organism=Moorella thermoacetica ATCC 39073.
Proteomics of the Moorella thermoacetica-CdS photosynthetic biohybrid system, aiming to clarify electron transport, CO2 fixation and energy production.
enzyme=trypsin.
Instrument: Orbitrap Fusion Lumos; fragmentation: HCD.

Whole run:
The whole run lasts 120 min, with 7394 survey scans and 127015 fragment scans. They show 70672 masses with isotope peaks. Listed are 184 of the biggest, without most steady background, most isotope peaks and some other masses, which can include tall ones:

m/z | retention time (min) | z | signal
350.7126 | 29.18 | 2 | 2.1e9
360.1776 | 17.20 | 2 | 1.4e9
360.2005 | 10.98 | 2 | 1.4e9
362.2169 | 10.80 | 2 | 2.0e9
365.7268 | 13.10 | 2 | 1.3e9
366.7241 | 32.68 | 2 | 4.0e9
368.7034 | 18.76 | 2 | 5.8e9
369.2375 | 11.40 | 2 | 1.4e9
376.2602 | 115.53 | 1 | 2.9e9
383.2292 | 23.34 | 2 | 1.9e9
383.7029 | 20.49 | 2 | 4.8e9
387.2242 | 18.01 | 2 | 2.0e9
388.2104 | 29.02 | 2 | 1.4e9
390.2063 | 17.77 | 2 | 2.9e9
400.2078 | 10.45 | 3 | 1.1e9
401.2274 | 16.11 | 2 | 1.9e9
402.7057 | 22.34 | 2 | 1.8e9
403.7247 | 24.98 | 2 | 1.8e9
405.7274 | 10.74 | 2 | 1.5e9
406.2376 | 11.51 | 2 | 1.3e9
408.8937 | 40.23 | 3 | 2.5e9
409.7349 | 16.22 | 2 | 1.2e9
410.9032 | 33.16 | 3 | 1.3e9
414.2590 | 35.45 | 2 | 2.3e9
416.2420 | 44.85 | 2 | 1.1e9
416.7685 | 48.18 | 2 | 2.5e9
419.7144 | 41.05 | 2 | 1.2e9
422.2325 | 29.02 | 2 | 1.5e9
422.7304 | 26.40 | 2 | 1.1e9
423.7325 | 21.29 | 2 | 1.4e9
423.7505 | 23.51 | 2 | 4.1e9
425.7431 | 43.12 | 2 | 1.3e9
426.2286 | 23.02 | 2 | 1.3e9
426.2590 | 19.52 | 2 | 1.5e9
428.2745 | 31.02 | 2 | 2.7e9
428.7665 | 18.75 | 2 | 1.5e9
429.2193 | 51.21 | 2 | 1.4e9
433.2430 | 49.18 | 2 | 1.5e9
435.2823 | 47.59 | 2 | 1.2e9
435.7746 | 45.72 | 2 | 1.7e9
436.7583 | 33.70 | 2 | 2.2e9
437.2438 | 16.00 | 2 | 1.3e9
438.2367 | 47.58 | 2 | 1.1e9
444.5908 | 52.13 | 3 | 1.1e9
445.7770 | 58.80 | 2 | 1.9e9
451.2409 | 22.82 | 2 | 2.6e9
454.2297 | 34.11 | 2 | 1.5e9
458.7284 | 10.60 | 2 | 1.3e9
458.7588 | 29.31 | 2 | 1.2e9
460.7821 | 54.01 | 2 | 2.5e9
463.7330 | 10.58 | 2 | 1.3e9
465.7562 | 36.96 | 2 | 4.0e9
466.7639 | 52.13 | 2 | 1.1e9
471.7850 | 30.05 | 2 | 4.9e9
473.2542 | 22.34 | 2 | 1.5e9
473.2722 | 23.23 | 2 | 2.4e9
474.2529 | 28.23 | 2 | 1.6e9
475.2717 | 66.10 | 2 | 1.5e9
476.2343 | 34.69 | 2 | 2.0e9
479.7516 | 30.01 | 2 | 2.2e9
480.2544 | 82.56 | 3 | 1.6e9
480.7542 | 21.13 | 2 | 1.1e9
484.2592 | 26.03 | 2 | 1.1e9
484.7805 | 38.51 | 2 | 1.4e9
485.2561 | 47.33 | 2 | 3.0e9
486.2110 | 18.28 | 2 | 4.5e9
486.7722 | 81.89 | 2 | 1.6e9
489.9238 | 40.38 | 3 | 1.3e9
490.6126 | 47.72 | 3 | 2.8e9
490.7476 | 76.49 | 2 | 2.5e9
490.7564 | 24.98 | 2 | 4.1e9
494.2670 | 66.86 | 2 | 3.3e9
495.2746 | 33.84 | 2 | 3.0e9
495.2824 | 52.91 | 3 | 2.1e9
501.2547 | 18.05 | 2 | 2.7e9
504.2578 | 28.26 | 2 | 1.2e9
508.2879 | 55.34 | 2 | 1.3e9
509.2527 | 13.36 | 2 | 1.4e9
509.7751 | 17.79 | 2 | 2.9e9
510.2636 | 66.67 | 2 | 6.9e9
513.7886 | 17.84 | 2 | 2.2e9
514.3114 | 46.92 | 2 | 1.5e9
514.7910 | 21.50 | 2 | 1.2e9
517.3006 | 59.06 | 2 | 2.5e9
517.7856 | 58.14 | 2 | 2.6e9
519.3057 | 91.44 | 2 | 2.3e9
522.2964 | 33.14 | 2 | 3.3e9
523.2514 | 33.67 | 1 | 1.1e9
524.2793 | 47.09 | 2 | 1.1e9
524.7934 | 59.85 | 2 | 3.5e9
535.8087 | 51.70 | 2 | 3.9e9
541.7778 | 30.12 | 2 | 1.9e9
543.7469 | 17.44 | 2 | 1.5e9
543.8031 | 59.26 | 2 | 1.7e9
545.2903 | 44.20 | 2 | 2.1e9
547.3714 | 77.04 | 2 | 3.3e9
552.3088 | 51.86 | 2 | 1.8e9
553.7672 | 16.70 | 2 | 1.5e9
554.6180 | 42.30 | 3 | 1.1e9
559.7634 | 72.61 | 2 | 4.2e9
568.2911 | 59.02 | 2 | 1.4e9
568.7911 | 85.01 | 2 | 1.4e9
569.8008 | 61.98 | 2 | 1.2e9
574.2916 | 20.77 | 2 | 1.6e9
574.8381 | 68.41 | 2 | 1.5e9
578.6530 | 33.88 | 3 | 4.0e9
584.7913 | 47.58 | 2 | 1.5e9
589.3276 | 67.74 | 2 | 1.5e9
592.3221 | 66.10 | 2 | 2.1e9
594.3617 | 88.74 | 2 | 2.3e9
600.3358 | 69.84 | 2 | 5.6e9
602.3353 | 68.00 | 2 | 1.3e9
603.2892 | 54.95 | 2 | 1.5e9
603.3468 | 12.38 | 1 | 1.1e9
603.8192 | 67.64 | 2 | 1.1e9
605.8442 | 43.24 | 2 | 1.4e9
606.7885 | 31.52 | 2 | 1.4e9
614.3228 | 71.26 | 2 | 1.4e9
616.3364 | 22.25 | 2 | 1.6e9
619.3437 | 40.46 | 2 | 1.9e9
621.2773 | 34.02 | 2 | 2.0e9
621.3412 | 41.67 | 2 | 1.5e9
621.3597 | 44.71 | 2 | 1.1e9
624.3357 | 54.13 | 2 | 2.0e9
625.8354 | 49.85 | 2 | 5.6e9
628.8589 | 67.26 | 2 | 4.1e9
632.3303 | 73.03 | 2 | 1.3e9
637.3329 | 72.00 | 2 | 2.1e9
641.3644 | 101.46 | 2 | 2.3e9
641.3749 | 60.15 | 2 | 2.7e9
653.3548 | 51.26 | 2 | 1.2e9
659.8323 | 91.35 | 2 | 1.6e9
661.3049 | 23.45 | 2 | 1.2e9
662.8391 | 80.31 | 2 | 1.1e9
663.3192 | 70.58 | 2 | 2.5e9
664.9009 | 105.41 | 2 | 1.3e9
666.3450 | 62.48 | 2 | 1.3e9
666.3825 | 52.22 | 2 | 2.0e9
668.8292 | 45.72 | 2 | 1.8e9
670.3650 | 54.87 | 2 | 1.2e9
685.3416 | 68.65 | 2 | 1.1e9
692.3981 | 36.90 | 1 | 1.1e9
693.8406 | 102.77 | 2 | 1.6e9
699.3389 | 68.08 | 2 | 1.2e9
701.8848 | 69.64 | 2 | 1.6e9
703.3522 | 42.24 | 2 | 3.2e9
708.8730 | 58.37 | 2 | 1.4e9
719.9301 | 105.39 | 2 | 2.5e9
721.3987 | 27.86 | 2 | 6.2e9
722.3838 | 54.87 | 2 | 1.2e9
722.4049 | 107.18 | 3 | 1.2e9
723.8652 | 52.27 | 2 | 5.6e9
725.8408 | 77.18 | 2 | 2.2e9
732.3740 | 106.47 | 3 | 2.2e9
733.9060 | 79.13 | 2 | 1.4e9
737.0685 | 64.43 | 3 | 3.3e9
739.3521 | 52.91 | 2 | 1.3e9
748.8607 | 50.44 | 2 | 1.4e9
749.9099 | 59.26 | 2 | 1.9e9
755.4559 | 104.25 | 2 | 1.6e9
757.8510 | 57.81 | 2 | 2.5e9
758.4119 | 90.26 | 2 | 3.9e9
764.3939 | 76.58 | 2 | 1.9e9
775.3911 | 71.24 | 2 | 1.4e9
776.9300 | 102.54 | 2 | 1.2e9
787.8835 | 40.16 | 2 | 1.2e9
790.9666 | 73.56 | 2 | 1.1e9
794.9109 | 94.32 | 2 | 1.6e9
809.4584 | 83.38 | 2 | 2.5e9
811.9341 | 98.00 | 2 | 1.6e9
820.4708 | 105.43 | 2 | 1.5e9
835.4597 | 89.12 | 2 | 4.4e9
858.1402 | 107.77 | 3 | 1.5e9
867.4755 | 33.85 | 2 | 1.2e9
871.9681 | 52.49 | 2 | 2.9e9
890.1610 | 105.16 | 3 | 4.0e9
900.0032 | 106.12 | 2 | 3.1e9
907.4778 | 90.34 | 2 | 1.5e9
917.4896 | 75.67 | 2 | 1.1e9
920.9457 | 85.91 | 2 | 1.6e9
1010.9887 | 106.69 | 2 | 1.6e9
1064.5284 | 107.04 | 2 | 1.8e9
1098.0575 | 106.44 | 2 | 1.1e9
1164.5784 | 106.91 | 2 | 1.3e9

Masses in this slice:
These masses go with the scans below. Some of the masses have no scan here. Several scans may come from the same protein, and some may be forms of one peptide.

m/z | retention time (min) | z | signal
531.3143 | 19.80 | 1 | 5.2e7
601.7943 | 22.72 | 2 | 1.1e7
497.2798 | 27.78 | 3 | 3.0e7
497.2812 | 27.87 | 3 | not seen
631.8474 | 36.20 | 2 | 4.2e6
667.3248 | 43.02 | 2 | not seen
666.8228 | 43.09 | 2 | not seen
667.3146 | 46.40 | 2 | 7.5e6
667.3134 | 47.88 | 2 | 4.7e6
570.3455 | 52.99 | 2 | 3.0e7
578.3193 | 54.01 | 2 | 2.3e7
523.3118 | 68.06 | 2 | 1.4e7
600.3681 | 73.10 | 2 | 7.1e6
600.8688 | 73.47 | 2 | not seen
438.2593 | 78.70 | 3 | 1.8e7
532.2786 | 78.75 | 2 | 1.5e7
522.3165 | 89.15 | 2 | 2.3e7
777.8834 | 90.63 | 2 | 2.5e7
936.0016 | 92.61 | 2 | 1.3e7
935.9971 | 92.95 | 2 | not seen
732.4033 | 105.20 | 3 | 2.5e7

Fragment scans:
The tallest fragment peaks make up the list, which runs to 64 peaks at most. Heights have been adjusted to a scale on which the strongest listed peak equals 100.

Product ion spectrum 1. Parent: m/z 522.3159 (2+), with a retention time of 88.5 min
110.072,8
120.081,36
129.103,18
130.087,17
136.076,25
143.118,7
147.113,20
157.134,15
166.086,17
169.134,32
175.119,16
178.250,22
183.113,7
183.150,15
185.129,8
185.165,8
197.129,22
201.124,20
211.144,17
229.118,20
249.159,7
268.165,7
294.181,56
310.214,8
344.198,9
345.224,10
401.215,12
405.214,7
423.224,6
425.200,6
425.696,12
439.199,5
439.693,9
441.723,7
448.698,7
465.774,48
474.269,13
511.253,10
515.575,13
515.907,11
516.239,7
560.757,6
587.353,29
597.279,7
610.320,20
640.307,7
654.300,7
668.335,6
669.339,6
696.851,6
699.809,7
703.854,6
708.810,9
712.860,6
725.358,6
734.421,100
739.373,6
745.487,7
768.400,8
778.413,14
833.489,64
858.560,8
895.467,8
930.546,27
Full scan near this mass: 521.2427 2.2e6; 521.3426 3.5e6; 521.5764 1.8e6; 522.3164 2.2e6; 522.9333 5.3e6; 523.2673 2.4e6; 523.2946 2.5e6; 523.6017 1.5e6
Shortlist:
- LPVFLEGLR	very strong
Source protein: Glutamine-dependent NAD(+) synthetase (nadE, Q2RL06)
Marked peaks: {"y1": 175.119, "y3": 345.224, "y4": 474.269, "y5": 587.353, "y5^2+": 294.181, "y6": 734.421, "y7": 833.489, "y8": 930.546, "y8^2+": 465.774, "b2": 211.144, "b3": 310.214, "a2": 183.150, "int(PV-CO)": 169.134, "int(PV)": 197.129, "int(PVF)": 344.198, "imm F": 120.081}

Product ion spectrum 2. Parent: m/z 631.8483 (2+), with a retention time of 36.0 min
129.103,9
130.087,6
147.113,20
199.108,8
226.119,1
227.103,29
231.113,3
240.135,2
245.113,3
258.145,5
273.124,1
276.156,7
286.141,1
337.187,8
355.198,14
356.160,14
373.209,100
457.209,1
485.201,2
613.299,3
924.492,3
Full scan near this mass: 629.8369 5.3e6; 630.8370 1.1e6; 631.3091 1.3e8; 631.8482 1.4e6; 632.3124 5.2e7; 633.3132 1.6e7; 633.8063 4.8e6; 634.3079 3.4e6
Shortlist:
- PGAIPAGVAPEAGR	weak
Source protein: Glutamine-dependent NAD(+) synthetase (nadE, Q2RL06), if the peptide is right
Marked peaks: {"y10": 924.492, "b3": 226.119}

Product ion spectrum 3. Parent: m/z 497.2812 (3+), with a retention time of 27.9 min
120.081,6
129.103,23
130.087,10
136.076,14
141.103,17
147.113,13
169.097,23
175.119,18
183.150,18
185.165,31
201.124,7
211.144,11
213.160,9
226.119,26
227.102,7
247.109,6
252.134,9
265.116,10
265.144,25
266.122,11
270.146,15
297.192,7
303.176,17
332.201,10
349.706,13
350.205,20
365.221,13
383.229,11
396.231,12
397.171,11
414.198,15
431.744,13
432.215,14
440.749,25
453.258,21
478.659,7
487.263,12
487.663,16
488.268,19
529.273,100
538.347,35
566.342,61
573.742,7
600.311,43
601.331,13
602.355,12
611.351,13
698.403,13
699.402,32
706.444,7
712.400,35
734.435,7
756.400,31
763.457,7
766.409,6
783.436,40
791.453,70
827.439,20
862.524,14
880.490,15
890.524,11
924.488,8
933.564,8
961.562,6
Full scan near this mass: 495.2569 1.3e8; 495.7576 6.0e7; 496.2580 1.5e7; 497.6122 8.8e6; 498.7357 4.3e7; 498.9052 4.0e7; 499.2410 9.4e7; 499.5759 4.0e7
Shortlist:
- ARPGAIPAGVAPEAGR	very strong
Source protein: Glutamine-dependent NAD(+) synthetase (nadE, Q2RL06)
Marked peaks: {"y1": 175.119, "y3": 303.176, "y5": 529.273, "y5^2+": 265.144, "y6": 600.311, "y8": 756.400, "y9": 827.439, "y10": 924.488, "b5": 453.258, "b6": 566.342, "b7^2+": 332.201, "b8": 734.435, "b9": 791.453, "b9^2+": 396.231, "b10": 890.524, "b11": 961.562, "a6": 538.347, "a9": 763.457, "a10": 862.524, "a11": 933.564, "int(PA-CO)": 141.103, "int(PA)": 169.097, "int(PGA)": 226.119, "int(PE)": 227.102}
Looks chimeric with: IPATIPPER/2 at m/z 497.29, with b2 211.144, b4 383.229, y5 611.351, y6 712.400, y7 783.436, y8 880.490

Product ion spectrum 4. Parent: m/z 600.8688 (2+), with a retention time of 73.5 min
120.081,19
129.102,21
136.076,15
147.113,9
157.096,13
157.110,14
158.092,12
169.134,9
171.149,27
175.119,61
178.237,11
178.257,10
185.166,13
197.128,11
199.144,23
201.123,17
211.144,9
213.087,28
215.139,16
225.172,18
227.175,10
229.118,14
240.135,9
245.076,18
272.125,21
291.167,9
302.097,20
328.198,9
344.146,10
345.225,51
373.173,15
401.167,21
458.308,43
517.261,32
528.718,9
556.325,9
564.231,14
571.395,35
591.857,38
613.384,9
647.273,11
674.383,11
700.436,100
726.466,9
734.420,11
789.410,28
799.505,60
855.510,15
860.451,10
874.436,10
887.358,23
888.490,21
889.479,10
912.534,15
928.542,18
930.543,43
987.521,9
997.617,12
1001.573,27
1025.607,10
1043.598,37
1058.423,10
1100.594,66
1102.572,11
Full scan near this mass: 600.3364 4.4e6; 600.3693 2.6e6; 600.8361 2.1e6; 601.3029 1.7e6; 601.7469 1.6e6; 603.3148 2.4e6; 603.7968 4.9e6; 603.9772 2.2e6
Shortlist:
- RLPVFLEGLR selected as M+1	very strong
Source protein: Glutamine-dependent NAD(+) synthetase (nadE, Q2RL06)
Marked peaks: {"y1": 175.119, "y3": 345.225, "y6": 734.420, "y8": 930.543, "b5": 613.384, "b6": 726.466, "b7": 855.510, "b8": 912.534, "b9": 1025.607, "y1-H2O": 157.110, "y1-NH3": 158.092, "y3-NH3": 328.198, "a9": 997.617, "precursor-NH3^2+": 591.857, "imm F": 120.081}

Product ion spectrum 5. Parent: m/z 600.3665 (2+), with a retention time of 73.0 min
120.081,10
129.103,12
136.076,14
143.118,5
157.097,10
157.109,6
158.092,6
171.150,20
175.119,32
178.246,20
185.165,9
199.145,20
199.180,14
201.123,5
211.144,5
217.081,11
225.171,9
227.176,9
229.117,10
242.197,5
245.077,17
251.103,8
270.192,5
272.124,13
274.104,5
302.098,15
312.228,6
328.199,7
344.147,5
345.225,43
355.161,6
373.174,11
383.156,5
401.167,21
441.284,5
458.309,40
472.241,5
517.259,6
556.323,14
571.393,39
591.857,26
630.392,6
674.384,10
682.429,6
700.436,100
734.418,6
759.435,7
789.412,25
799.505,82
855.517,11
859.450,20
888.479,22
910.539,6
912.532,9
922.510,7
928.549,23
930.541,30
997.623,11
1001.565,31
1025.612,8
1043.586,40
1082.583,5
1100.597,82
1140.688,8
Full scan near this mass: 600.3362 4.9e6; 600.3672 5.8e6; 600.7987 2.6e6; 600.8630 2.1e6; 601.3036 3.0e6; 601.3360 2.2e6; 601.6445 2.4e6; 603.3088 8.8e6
Relative to scan 1, this peptide measures about 156.10 Da heavier. The peaks in common include scan 1's y1, y3, y6 and y8.
Shortlist:
- RLPVFLEGLR	very strong
Source protein: Glutamine-dependent NAD(+) synthetase (nadE, Q2RL06)
Marked peaks: {"y1": 175.119, "y3": 345.225, "y6": 734.418, "y8": 930.541, "b2": 270.192, "b7": 855.517, "b8": 912.532, "b9": 1025.612, "y1-H2O": 157.109, "y1-NH3": 158.092, "y3-NH3": 328.199, "a2": 242.197, "a9": 997.623, "precursor-NH3^2+": 591.857, "imm F": 120.081}
Looks chimeric with: VGDEVEIIGLR/2 at m/z 600.33, with b2 157.097, b3 272.124, b4 401.167, y4 458.309, y5 571.393, y6 700.436, y7 799.505, y8 928.549, y10 1100.597

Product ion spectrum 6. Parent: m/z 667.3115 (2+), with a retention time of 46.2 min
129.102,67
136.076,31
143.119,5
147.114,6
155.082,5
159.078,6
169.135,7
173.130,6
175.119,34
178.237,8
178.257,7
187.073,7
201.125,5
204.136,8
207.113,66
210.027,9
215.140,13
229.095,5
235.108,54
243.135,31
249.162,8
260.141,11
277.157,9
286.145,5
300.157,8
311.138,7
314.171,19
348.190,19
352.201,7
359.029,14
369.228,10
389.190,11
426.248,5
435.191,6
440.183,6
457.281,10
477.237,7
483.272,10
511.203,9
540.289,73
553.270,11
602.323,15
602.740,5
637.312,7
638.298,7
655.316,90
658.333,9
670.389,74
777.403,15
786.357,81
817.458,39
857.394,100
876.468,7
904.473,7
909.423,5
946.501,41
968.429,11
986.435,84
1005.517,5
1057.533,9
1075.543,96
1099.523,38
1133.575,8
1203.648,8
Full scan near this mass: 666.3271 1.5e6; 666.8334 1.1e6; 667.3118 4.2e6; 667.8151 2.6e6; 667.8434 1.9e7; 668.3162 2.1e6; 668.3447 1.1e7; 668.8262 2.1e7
Shortlist:
- AYLEAMN(+0.98)GGGPPR	very strong
Source protein: Glutamine-dependent NAD(+) synthetase (nadE, Q2RL06)
Marked peaks: {"y1": 175.119, "y3": 369.228, "y4": 426.248, "y5": 483.272, "y6": 540.289, "y7": 655.316, "y8": 786.357, "y9": 857.394, "y10": 986.435, "y11": 1099.523, "b2": 235.108, "b3": 348.190, "b4": 477.237, "y3-NH3": 352.201, "y10-H2O": 968.429, "a2": 207.113, "int(GP)": 155.082, "int(LE-CO)": 215.140, "int(LE)": 243.135, "int(YL-CO)": 249.162, "int(YL)": 277.157, "int(LEA)": 314.171, "imm Y": 136.076}

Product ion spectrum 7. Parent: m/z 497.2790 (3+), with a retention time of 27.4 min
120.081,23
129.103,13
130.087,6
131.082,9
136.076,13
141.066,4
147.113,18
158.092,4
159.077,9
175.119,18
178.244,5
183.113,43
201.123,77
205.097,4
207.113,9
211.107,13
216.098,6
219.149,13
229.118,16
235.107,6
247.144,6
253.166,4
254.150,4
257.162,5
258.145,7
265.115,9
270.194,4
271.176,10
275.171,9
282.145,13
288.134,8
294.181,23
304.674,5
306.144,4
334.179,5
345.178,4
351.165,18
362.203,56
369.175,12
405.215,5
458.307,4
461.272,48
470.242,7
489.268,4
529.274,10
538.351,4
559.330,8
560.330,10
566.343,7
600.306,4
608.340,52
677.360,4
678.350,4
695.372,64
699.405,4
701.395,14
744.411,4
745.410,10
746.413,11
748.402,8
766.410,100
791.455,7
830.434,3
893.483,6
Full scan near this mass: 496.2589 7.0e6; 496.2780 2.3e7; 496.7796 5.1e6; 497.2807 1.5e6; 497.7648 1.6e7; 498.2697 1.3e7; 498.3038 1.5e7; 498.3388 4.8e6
The same precursor as scan 3 and at about the same time. The peaks in common include that scan's b6, b9, y1, y5 and y6.
Shortlist:
- ARPGAIPAGVAPEAGR	strong
Source protein: Glutamine-dependent NAD(+) synthetase (nadE, Q2RL06)
Marked peaks: {"y1": 175.119, "y5": 529.274, "y6": 600.306, "b6": 566.343, "b9": 791.455, "y1-NH3": 158.092, "y9-H2O^2+": 405.215, "a6": 538.351}
Looks chimeric with: EVASFVSQK/2 at m/z 497.76, with y1 147.113, b2 229.118, y2 275.171, y3 362.203, y4 461.272, y5 608.340, y6 695.372, y7 766.410

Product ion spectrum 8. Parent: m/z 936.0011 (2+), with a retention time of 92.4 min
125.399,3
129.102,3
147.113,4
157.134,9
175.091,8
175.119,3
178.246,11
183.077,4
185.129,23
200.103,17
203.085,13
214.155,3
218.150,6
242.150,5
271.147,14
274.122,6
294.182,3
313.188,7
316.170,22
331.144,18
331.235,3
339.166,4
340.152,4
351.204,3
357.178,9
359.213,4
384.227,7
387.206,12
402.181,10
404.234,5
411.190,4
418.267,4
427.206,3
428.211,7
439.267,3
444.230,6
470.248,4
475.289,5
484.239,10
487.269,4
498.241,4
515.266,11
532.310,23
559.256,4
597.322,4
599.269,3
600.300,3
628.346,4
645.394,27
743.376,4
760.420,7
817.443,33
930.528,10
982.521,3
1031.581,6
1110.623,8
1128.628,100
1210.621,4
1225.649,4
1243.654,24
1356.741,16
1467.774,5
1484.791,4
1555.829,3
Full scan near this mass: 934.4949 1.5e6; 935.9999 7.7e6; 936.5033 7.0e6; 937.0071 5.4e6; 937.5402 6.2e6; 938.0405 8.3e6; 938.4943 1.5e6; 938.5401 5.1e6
Shortlist:
- IAMAQLDPTIGDIGGSLAK	very strong
Source protein: Glutamine-dependent NAD(+) synthetase (nadE, Q2RL06)
Marked peaks: {"y1": 147.113, "y2": 218.150, "y3": 331.235, "y4": 418.267, "y5": 475.289, "y6": 532.310, "y7": 645.394, "y8": 760.420, "y9": 817.443, "y10": 930.528, "y11": 1031.581, "y12": 1128.628, "y13": 1243.654, "y14": 1356.741, "y15": 1484.791, "y16": 1555.829, "b2": 185.129, "b3": 316.170, "b4": 387.206, "b5": 515.266, "b6": 628.346, "b7": 743.376, "y1-H2O": 129.102, "y12-H2O": 1110.623, "y13-H2O": 1225.649, "y15-NH3": 1467.774, "b5-NH3": 498.241, "a2": 157.134, "a4": 359.213, "a5": 487.269, "int(AM-CO)": 175.091, "int(AQ)": 200.103, "int(AM)": 203.085, "int(QL-CO)": 214.155, "int(QL)": 242.150, "int(AMA)": 274.122, "int(AQL)": 313.188, "int(MAQ)": 331.144, "int(QLD)": 357.178, "int(AMAQ)": 402.181, "int(MAQL)": 444.230, "int(PTIGD)": 484.239, "int(PTIGDI)": 597.322}

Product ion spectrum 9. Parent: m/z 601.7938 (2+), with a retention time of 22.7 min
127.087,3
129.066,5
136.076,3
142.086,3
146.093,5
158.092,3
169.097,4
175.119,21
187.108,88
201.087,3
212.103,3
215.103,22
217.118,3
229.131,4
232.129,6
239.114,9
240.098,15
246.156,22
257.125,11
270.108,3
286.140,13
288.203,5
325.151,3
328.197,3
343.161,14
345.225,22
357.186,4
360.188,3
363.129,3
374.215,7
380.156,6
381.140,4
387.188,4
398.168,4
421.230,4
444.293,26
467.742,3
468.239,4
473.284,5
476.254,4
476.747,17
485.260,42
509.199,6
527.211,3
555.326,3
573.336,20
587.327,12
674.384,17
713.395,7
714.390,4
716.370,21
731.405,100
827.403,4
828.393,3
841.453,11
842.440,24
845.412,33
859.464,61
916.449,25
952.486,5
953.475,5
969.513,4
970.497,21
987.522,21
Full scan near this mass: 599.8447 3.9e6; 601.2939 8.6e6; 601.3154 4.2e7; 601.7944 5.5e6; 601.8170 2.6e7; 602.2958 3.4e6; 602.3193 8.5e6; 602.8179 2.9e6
Shortlist:
- GDLAEENVQAR selected as M+1	very strong
Source protein: Glutamine-dependent NAD(+) synthetase (nadE, Q2RL06)
Marked peaks: {"y1": 175.119, "y2": 246.156, "y3": 374.215, "y4": 473.284, "y5": 587.327, "y6": 716.370, "y7": 845.412, "y8": 916.449, "b3": 286.140, "y1-NH3": 158.092, "y2-NH3": 229.131, "y3-NH3": 357.186, "y7-H2O": 827.403, "y7-NH3": 828.393, "int(ENV-H2O)": 325.151, "int(ENV)": 343.161}

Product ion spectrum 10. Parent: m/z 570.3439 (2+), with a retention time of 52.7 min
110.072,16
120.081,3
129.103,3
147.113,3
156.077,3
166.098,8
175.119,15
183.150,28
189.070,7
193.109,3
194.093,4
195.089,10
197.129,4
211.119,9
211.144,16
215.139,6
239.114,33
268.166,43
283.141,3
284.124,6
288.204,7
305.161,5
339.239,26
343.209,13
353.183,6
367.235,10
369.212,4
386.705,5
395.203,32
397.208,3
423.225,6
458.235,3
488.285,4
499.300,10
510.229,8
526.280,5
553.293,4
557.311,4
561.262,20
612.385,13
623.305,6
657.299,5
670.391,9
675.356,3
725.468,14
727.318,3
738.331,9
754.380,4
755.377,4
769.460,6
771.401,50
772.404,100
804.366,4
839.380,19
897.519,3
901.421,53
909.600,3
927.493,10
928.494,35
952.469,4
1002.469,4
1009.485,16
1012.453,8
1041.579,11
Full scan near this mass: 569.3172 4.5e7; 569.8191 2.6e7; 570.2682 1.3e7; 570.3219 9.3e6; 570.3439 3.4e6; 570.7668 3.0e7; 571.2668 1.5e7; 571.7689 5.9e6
Shortlist:
- ETAIIIGAPVR	strong
Source protein: Glutamine-dependent NAD(+) synthetase (nadE, Q2RL06)
Marked peaks: {"y1": 175.119, "y5": 499.300, "y6": 612.385, "y7": 725.468, "b3-H2O": 284.124, "b4-H2O": 397.208}
Looks chimeric with: MGLTDAEFEK/2 at m/z 570.77, with y1 147.113, b2 189.070, y3 423.225, y5 623.305, y6 738.331, y7 839.380, y8 952.469, y9 1009.485

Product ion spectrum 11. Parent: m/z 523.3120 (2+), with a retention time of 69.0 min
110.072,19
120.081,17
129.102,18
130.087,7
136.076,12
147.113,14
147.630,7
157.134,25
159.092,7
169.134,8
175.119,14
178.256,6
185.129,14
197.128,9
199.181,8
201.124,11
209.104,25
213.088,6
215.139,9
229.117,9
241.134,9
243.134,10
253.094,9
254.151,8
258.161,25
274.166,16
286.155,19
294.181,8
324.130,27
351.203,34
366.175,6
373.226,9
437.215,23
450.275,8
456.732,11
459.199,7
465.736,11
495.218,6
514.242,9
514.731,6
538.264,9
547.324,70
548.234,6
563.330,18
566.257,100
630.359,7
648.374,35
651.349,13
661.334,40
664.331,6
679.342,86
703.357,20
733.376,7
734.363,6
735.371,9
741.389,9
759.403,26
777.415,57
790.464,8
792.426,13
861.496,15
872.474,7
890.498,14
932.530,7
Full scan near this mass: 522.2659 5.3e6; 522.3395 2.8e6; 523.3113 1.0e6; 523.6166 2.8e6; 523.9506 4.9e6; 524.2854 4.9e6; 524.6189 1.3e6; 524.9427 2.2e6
Shortlist:
- LAANLGIAFR	strong
Source protein: Glutamine-dependent NAD(+) synthetase (nadE, Q2RL06)
Marked peaks: {"y1": 175.119, "y5": 563.330, "y7": 790.464, "y8": 861.496, "y9": 932.530, "b2": 185.129, "a2": 157.134, "imm F": 120.081}

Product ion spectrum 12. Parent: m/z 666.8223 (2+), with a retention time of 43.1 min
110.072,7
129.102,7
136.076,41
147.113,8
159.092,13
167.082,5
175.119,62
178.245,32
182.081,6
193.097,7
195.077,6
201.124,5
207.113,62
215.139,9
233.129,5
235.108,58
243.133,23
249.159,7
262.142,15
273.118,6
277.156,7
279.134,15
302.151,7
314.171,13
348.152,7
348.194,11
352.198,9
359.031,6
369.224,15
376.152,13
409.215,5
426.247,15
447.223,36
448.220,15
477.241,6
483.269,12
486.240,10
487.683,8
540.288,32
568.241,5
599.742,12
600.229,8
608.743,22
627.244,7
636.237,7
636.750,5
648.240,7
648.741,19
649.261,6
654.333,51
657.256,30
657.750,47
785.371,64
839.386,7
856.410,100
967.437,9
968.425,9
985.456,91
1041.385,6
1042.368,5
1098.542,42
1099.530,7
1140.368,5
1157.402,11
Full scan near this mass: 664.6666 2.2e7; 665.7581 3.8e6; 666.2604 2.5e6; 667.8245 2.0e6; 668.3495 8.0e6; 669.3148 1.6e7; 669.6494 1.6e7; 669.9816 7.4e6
Relative to scan 6, the neutral mass is about 0.98 Da lighter. Shared peaks include that scan's b2, b3, b4, y1, y3, y4, y5 and y6. Moved by the same mass: scan 6's y7 to 654.333, y8 to 785.371, y9 to 856.410, y10 to 985.456, y11 to 1098.542.
Shortlist:
- AYLEAMNGGGPPR	very strong
Source protein: Glutamine-dependent NAD(+) synthetase (nadE, Q2RL06)
Marked peaks: {"y1": 175.119, "y3": 369.224, "y4": 426.247, "y5": 483.269, "y6": 540.288, "y7": 654.333, "y8": 785.371, "y9": 856.410, "y10": 985.456, "y11": 1098.542, "b2": 235.108, "b3": 348.194, "b4": 477.241, "y3-NH3": 352.198, "y4-NH3": 409.215, "y9-NH3": 839.386, "y10-H2O": 967.437, "y10-NH3": 968.425, "a2": 207.113, "int(LE-CO)": 215.139, "int(LE)": 243.133, "int(YL-CO)": 249.159, "int(YL)": 277.156, "int(LEA)": 314.171, "imm Y": 136.076}

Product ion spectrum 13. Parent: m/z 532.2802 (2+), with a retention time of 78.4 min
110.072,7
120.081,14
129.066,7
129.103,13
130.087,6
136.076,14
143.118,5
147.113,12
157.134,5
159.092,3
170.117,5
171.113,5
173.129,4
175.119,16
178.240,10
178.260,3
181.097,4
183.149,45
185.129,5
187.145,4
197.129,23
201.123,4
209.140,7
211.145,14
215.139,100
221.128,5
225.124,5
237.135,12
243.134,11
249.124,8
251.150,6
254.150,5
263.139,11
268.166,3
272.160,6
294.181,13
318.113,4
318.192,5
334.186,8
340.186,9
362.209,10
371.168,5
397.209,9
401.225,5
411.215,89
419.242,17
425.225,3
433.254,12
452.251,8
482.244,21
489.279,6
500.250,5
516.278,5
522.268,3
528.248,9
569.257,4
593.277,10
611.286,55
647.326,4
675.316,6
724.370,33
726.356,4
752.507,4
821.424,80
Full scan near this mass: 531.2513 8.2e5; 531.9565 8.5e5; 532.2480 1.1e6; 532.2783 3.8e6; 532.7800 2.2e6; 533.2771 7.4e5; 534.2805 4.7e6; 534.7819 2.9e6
Shortlist:
- EIPIEGMFK	very strong
Source protein: Glutamine-dependent NAD(+) synthetase (nadE, Q2RL06)
Marked peaks: {"y1": 147.113, "y2": 294.181, "y3": 425.225, "y4": 482.244, "y5": 611.286, "y6": 724.370, "y7": 821.424, "y7^2+": 411.215, "b2": 243.134, "b3": 340.186, "y1-H2O": 129.103, "y1-NH3": 130.087, "y5-H2O": 593.277, "b2-H2O": 225.124, "a2": 215.139, "int(IP-CO)": 183.149, "int(IP)": 211.145, "int(EGM)": 318.113, "int(PIEG)": 397.209, "int(PIEGM)": 528.248, "int(PIEGMF)": 675.316, "imm F": 120.081}

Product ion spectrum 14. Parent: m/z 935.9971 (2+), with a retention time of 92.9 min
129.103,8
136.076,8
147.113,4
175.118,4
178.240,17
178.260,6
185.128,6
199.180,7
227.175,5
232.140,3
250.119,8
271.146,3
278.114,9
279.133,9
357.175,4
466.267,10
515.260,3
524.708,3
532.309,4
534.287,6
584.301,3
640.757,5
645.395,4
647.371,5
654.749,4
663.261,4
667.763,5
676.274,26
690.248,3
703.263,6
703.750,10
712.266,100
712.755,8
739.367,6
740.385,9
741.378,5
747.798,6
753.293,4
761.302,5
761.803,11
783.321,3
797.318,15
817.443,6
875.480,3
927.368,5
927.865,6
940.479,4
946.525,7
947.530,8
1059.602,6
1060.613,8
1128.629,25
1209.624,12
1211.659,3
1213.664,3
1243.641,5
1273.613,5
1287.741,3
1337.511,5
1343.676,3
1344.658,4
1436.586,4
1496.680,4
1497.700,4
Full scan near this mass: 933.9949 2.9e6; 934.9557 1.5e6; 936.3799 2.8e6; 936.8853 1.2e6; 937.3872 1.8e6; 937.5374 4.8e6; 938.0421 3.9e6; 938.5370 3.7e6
Same precursor as scan 8. Recurring here: that scan's b2, b5, y1, y6, y7, y9, y12 and y13.
Shortlist:
- IAMAQLDPTIGDIGGSLAK	strong
Source protein: Glutamine-dependent NAD(+) synthetase (nadE, Q2RL06)
Marked peaks: {"y1": 147.113, "y6": 532.309, "y7": 645.395, "y9": 817.443, "y12": 1128.629, "y13": 1243.641, "b2": 185.128, "b5": 515.260, "y1-H2O": 129.103}

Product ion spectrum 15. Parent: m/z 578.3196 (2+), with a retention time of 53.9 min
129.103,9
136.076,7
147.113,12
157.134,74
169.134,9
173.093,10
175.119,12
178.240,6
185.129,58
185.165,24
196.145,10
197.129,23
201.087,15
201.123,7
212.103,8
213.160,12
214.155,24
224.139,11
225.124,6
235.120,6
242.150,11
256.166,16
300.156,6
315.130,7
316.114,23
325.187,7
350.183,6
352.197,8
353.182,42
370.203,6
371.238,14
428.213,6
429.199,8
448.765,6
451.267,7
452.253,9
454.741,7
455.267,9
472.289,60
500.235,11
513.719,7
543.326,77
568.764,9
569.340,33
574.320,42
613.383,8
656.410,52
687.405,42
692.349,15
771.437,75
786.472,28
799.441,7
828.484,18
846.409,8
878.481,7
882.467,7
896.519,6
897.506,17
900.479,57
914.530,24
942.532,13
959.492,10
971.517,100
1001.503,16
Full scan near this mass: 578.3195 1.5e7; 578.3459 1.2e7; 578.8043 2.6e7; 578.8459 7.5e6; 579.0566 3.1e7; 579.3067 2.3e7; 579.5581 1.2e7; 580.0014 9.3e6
Shortlist:
- ALAEDIAPLSR	strong
Source protein: Glutamine-dependent NAD(+) synthetase (nadE, Q2RL06)
Marked peaks: {"y1": 175.119, "y4": 472.289, "y5": 543.326, "y6": 656.410, "y7": 771.437, "y8": 900.479, "y9": 971.517, "b2": 185.129, "b3": 256.166, "b5": 500.235, "y4-NH3": 455.267, "y8-H2O": 882.467, "a2": 157.134, "int(AE-CO)": 173.093, "int(AE)": 201.087, "int(LS)": 201.123, "int(DIA)": 300.156, "int(AED)": 316.114, "int(LAED)": 429.199}
Looks chimeric with: QLQVLGEQLK/2 at m/z 578.35, with y1 147.113, b2 242.150, y5 574.320, y6 687.405, y7 786.472, y8 914.530

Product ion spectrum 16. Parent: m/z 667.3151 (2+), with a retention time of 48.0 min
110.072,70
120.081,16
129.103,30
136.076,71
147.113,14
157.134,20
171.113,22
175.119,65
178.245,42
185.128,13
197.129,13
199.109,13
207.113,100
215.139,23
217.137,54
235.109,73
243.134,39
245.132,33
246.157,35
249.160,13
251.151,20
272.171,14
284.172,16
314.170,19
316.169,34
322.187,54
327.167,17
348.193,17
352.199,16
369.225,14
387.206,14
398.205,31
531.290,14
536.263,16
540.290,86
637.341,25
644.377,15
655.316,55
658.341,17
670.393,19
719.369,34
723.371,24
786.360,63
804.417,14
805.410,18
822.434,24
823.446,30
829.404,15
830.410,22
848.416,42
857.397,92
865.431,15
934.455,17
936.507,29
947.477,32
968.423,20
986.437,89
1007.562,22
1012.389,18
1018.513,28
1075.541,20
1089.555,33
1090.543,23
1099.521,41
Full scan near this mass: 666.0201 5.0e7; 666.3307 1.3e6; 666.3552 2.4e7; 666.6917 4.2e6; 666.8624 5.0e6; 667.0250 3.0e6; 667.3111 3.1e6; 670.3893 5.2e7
Same precursor as scan 6, but 2 min later. Shared peaks include scan 6's y1, y3, y6, y7, y8, y9, y10 and y11.
Shortlist:
- AYLEAMN(+0.98)GGGPPR	very strong
Source protein: Glutamine-dependent NAD(+) synthetase (nadE, Q2RL06)
Marked peaks: {"y1": 175.119, "y2": 272.171, "y3": 369.225, "y6": 540.290, "y7": 655.316, "y8": 786.360, "y9": 857.397, "y10": 986.437, "y11": 1099.521, "b2": 235.109, "b3": 348.193, "y3-NH3": 352.199, "y10-H2O": 968.423, "a2": 207.113, "int(LEA)": 314.170, "imm Y": 136.076}

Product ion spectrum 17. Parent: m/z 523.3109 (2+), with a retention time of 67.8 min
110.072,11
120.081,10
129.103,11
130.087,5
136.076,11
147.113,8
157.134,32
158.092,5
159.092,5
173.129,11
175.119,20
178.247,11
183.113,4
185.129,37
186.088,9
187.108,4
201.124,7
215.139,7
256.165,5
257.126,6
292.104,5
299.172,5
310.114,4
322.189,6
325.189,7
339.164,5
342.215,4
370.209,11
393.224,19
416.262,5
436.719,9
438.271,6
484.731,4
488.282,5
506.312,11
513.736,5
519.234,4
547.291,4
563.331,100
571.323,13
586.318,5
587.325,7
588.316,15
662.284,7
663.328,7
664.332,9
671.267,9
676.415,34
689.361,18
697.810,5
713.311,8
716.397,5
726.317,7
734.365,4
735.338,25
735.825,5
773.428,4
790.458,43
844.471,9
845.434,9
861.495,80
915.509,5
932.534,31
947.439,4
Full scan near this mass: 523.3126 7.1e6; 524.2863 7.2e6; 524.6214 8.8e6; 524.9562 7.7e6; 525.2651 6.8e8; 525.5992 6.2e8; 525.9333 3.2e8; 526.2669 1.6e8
Same precursor as scan 11. Shared peaks include scan 11's b2, y1, y5, y7, y8 and y9.
Shortlist:
- LAANLGIAFR	very strong
Source protein: Glutamine-dependent NAD(+) synthetase (nadE, Q2RL06)
Marked peaks: {"y1": 175.119, "y2": 322.189, "y3": 393.224, "y4": 506.312, "y5": 563.331, "y6": 676.415, "y7": 790.458, "y8": 861.495, "y9": 932.534, "b2": 185.129, "b3": 256.165, "b4": 370.209, "y1-NH3": 158.092, "y7-NH3": 773.428, "y8-NH3": 844.471, "y9-NH3": 915.509, "a2": 157.134, "a4": 342.215, "int(AN)": 186.088, "int(AAN)": 257.126, "int(ANL)": 299.172, "imm F": 120.081}

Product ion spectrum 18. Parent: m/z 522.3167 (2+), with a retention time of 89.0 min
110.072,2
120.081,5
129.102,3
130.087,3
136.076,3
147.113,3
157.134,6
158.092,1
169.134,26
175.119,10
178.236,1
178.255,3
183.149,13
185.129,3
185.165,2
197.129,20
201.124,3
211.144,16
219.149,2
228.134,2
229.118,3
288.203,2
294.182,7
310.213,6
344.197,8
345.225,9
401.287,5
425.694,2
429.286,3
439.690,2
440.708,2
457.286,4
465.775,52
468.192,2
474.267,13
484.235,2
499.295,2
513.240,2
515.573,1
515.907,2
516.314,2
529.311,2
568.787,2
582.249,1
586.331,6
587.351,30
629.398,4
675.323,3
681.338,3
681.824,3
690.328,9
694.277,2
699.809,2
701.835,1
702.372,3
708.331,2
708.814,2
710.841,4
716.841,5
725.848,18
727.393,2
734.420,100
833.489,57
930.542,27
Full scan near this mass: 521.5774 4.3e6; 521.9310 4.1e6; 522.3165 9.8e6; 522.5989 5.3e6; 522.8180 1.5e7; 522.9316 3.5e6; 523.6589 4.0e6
The same precursor as scan 1 and at about the same time. Recurring here: scan 1's y3, y4, y5, y5^2+, y6, y7, y8 and y8^2+.
Shortlist:
- LPVFLEGLR	very strong
Source protein: Glutamine-dependent NAD(+) synthetase (nadE, Q2RL06)
Marked peaks: {"y1": 175.119, "y2": 288.203, "y3": 345.225, "y4": 474.267, "y5": 587.351, "y5^2+": 294.182, "y6": 734.420, "y7": 833.489, "y8": 930.542, "y8^2+": 465.775, "b2": 211.144, "b3": 310.213, "b4": 457.286, "y1-NH3": 158.092, "a2": 183.149, "a4": 429.286, "int(PV-CO)": 169.134, "int(PV)": 197.129, "int(PVF)": 344.197, "imm F": 120.081}

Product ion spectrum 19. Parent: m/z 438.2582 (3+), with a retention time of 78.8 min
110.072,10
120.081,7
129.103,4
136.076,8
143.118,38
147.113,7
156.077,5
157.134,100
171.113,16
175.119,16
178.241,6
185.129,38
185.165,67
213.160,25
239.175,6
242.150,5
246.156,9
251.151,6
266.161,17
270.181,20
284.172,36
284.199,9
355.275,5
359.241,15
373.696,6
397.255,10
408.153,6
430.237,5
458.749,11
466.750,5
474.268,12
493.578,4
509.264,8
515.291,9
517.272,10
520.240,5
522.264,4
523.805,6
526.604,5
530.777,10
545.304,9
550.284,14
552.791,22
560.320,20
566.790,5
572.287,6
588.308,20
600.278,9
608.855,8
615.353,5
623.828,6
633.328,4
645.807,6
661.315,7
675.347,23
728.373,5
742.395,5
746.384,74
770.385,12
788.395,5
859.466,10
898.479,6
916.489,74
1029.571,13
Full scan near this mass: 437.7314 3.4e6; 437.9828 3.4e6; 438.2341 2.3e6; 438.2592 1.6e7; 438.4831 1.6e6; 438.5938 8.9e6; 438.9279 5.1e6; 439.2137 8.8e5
Shortlist:
- ALVLGIADYLHK	very strong
Source protein: Glutamine-dependent NAD(+) synthetase (nadE, Q2RL06)
Marked peaks: {"y1": 147.113, "y2": 284.172, "y3": 397.255, "y4": 560.320, "y5": 675.347, "y6": 746.384, "y6^2+": 373.696, "y7": 859.466, "y7^2+": 430.237, "y8": 916.489, "y8^2+": 458.749, "y9": 1029.571, "y9^2+": 515.291, "b2": 185.129, "b3": 284.199, "y1-H2O": 129.103, "y2-H2O": 266.161, "y6-H2O": 728.373, "y8-H2O": 898.479, "a2": 157.134, "int(LG-CO)": 143.118, "int(LG)": 171.113, "int(LV-CO)": 185.165, "int(LV)": 213.160, "int(GIA)": 242.150, "int(LH)": 251.151, "int(VLG)": 270.181, "imm H": 110.072, "imm Y": 136.076}

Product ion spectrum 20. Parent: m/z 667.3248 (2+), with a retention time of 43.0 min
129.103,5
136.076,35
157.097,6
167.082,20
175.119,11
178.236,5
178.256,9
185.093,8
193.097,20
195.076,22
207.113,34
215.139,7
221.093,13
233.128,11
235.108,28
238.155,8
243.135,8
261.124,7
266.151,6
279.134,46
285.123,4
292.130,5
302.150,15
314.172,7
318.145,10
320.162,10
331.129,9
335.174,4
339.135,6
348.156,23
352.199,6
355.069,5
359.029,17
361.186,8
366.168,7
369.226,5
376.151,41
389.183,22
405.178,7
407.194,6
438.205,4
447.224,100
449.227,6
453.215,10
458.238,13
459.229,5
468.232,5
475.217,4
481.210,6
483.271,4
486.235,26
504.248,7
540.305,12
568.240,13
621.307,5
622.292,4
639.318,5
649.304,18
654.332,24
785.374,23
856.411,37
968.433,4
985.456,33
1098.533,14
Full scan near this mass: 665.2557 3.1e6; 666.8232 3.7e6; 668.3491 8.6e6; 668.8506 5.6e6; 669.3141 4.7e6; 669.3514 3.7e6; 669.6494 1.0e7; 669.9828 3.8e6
Shortlist:
- AYLEAMNGGGPPR selected as M+1	very strong
Source protein: Glutamine-dependent NAD(+) synthetase (nadE, Q2RL06)
Marked peaks: {"y1": 175.119, "y3": 369.226, "y5": 483.271, "y7": 654.332, "y8": 785.374, "y9": 856.411, "y10": 985.456, "y11": 1098.533, "b2": 235.108, "y3-NH3": 352.199, "y10-NH3": 968.433, "b4-H2O": 459.229, "a2": 207.113, "int(LEA)": 314.172, "imm Y": 136.076}

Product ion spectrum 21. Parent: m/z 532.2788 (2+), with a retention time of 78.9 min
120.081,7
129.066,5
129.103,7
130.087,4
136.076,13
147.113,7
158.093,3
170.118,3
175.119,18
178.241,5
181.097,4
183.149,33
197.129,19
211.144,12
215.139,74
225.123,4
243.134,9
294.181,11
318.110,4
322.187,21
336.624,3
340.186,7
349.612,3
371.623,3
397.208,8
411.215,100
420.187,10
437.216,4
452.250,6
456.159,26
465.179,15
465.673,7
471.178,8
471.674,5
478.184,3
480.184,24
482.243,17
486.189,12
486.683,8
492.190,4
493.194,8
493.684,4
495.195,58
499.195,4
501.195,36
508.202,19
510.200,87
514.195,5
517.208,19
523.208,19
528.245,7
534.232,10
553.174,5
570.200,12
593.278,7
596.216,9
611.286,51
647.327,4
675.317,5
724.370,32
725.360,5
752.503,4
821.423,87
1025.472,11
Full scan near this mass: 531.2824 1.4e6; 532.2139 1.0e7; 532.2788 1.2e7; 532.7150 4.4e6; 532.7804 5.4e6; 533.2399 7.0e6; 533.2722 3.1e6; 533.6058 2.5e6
The same precursor as scan 13. The peaks in common include that scan's b3, y1, y2, y4, y5, y6, y7 and y7^2+.
Shortlist:
- EIPIEGMFK	very strong
Source protein: Glutamine-dependent NAD(+) synthetase (nadE, Q2RL06)
Marked peaks: {"y1": 147.113, "y2": 294.181, "y4": 482.243, "y5": 611.286, "y6": 724.370, "y7": 821.423, "y7^2+": 411.215, "b2": 243.134, "b3": 340.186, "y1-H2O": 129.103, "y1-NH3": 130.087, "y5-H2O": 593.278, "b2-H2O": 225.123, "a2": 215.139, "int(EGM)": 318.110, "int(PIEG)": 397.208, "int(EGMF)": 465.179, "int(PIEGM)": 528.245, "int(PIEGMF)": 675.317, "imm F": 120.081}

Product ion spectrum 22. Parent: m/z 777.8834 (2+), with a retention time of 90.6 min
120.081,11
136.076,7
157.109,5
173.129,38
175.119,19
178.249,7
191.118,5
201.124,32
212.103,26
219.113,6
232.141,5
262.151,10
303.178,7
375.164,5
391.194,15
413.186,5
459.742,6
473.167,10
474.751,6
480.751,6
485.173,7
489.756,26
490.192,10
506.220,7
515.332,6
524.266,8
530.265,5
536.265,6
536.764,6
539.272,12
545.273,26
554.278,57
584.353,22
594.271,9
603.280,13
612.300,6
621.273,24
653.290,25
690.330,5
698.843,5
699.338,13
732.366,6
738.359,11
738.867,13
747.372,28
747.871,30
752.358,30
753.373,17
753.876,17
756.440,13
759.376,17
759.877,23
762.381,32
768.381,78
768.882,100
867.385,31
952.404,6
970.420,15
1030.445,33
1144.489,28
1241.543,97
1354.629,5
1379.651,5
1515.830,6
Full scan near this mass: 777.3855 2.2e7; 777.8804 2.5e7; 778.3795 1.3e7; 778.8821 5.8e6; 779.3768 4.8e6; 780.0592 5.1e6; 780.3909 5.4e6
Shortlist:
- SLLPNYDVFDESR	strong
Source protein: Glutamine-dependent NAD(+) synthetase (nadE, Q2RL06)
Marked peaks: {"y1": 175.119, "y2": 262.151, "y3": 391.194, "y4": 506.220, "y5": 653.290, "y6": 752.358, "y7": 867.385, "y8": 1030.445, "y9": 1144.489, "y10": 1241.543, "y10^2+": 621.273, "y11": 1354.629, "b2": 201.124, "y1-H2O": 157.109, "a2": 173.129, "int(PN)": 212.103, "int(PNY)": 375.164, "int(PNYD)": 490.192, "imm F": 120.081, "imm Y": 136.076}

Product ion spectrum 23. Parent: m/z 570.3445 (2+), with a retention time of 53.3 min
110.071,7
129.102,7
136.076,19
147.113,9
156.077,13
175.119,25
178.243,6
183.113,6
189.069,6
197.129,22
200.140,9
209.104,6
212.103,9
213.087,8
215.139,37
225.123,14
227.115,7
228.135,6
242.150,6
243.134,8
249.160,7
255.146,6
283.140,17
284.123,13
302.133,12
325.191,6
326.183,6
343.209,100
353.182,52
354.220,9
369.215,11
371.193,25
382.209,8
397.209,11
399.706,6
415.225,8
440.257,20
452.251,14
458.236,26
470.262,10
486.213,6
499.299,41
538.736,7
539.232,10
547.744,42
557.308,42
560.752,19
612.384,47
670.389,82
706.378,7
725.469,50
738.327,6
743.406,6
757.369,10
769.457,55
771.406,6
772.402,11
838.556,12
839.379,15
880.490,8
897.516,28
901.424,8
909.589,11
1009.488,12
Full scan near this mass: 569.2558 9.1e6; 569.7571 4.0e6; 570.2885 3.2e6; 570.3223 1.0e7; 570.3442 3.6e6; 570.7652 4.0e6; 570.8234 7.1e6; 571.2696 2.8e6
Same precursor as scan 10. Shared peaks include that scan's y1, y5, y6 and y7.
Shortlist:
- ETAIIIGAPVR	very strong
Source protein: Glutamine-dependent NAD(+) synthetase (nadE, Q2RL06)
Marked peaks: {"y1": 175.119, "y5": 499.299, "y6": 612.384, "y7": 725.469, "y8": 838.556, "y9": 909.589, "b3": 302.133, "b2-H2O": 213.087, "b3-H2O": 284.123, "b4-H2O": 397.209, "int(IGA)": 242.150}
Looks chimeric with: EIQVLVDPAR/2 at m/z 570.32, with b2 243.134, y3 343.209, b3 371.193, y4 458.236, b4 470.262, y5 557.308, y6 670.389, y7 769.457, y8 897.516

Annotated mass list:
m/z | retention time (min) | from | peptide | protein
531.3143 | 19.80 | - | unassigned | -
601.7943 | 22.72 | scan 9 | GDLAEENVQAR selected as M+1 | nadE
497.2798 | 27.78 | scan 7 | ARPGAIPAGVAPEAGR | nadE
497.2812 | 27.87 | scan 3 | ARPGAIPAGVAPEAGR | nadE
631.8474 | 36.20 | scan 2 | PGAIPAGVAPEAGR (uncertain) | nadE, if the peptide is right
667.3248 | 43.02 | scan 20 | AYLEAMNGGGPPR selected as M+1 | nadE
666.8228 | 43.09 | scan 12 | AYLEAMNGGGPPR | nadE
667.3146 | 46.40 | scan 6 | AYLEAMN(+0.98)GGGPPR | nadE
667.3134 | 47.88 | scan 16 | AYLEAMN(+0.98)GGGPPR | nadE
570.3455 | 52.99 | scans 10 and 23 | ETAIIIGAPVR | nadE
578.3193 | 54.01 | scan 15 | ALAEDIAPLSR | nadE
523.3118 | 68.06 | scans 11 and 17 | LAANLGIAFR | nadE
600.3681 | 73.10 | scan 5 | RLPVFLEGLR | nadE
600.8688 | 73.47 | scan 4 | RLPVFLEGLR selected as M+1 | nadE
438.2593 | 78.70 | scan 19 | ALVLGIADYLHK | nadE
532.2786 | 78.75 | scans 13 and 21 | EIPIEGMFK | nadE
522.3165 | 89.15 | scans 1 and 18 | LPVFLEGLR | nadE
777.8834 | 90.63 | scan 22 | SLLPNYDVFDESR | nadE
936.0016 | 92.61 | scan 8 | IAMAQLDPTIGDIGGSLAK | nadE
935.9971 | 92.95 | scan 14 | IAMAQLDPTIGDIGGSLAK | nadE
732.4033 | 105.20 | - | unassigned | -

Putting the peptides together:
- Scans 1, 3, 4, 5, 6, 7, 8, 9, 10, 11, 12, 13, 14, 15, 16, 17, 18, 19, 20, 21, 22 and 23: 12 peptides of Glutamine-dependent NAD(+) synthetase (nadE, Q2RL06). These scans cover residues 3-21, 65-86, 113-125, 133-142, 270-285, 308-319 and 372-414 of its 577 residues. Scan 2 may belong here too.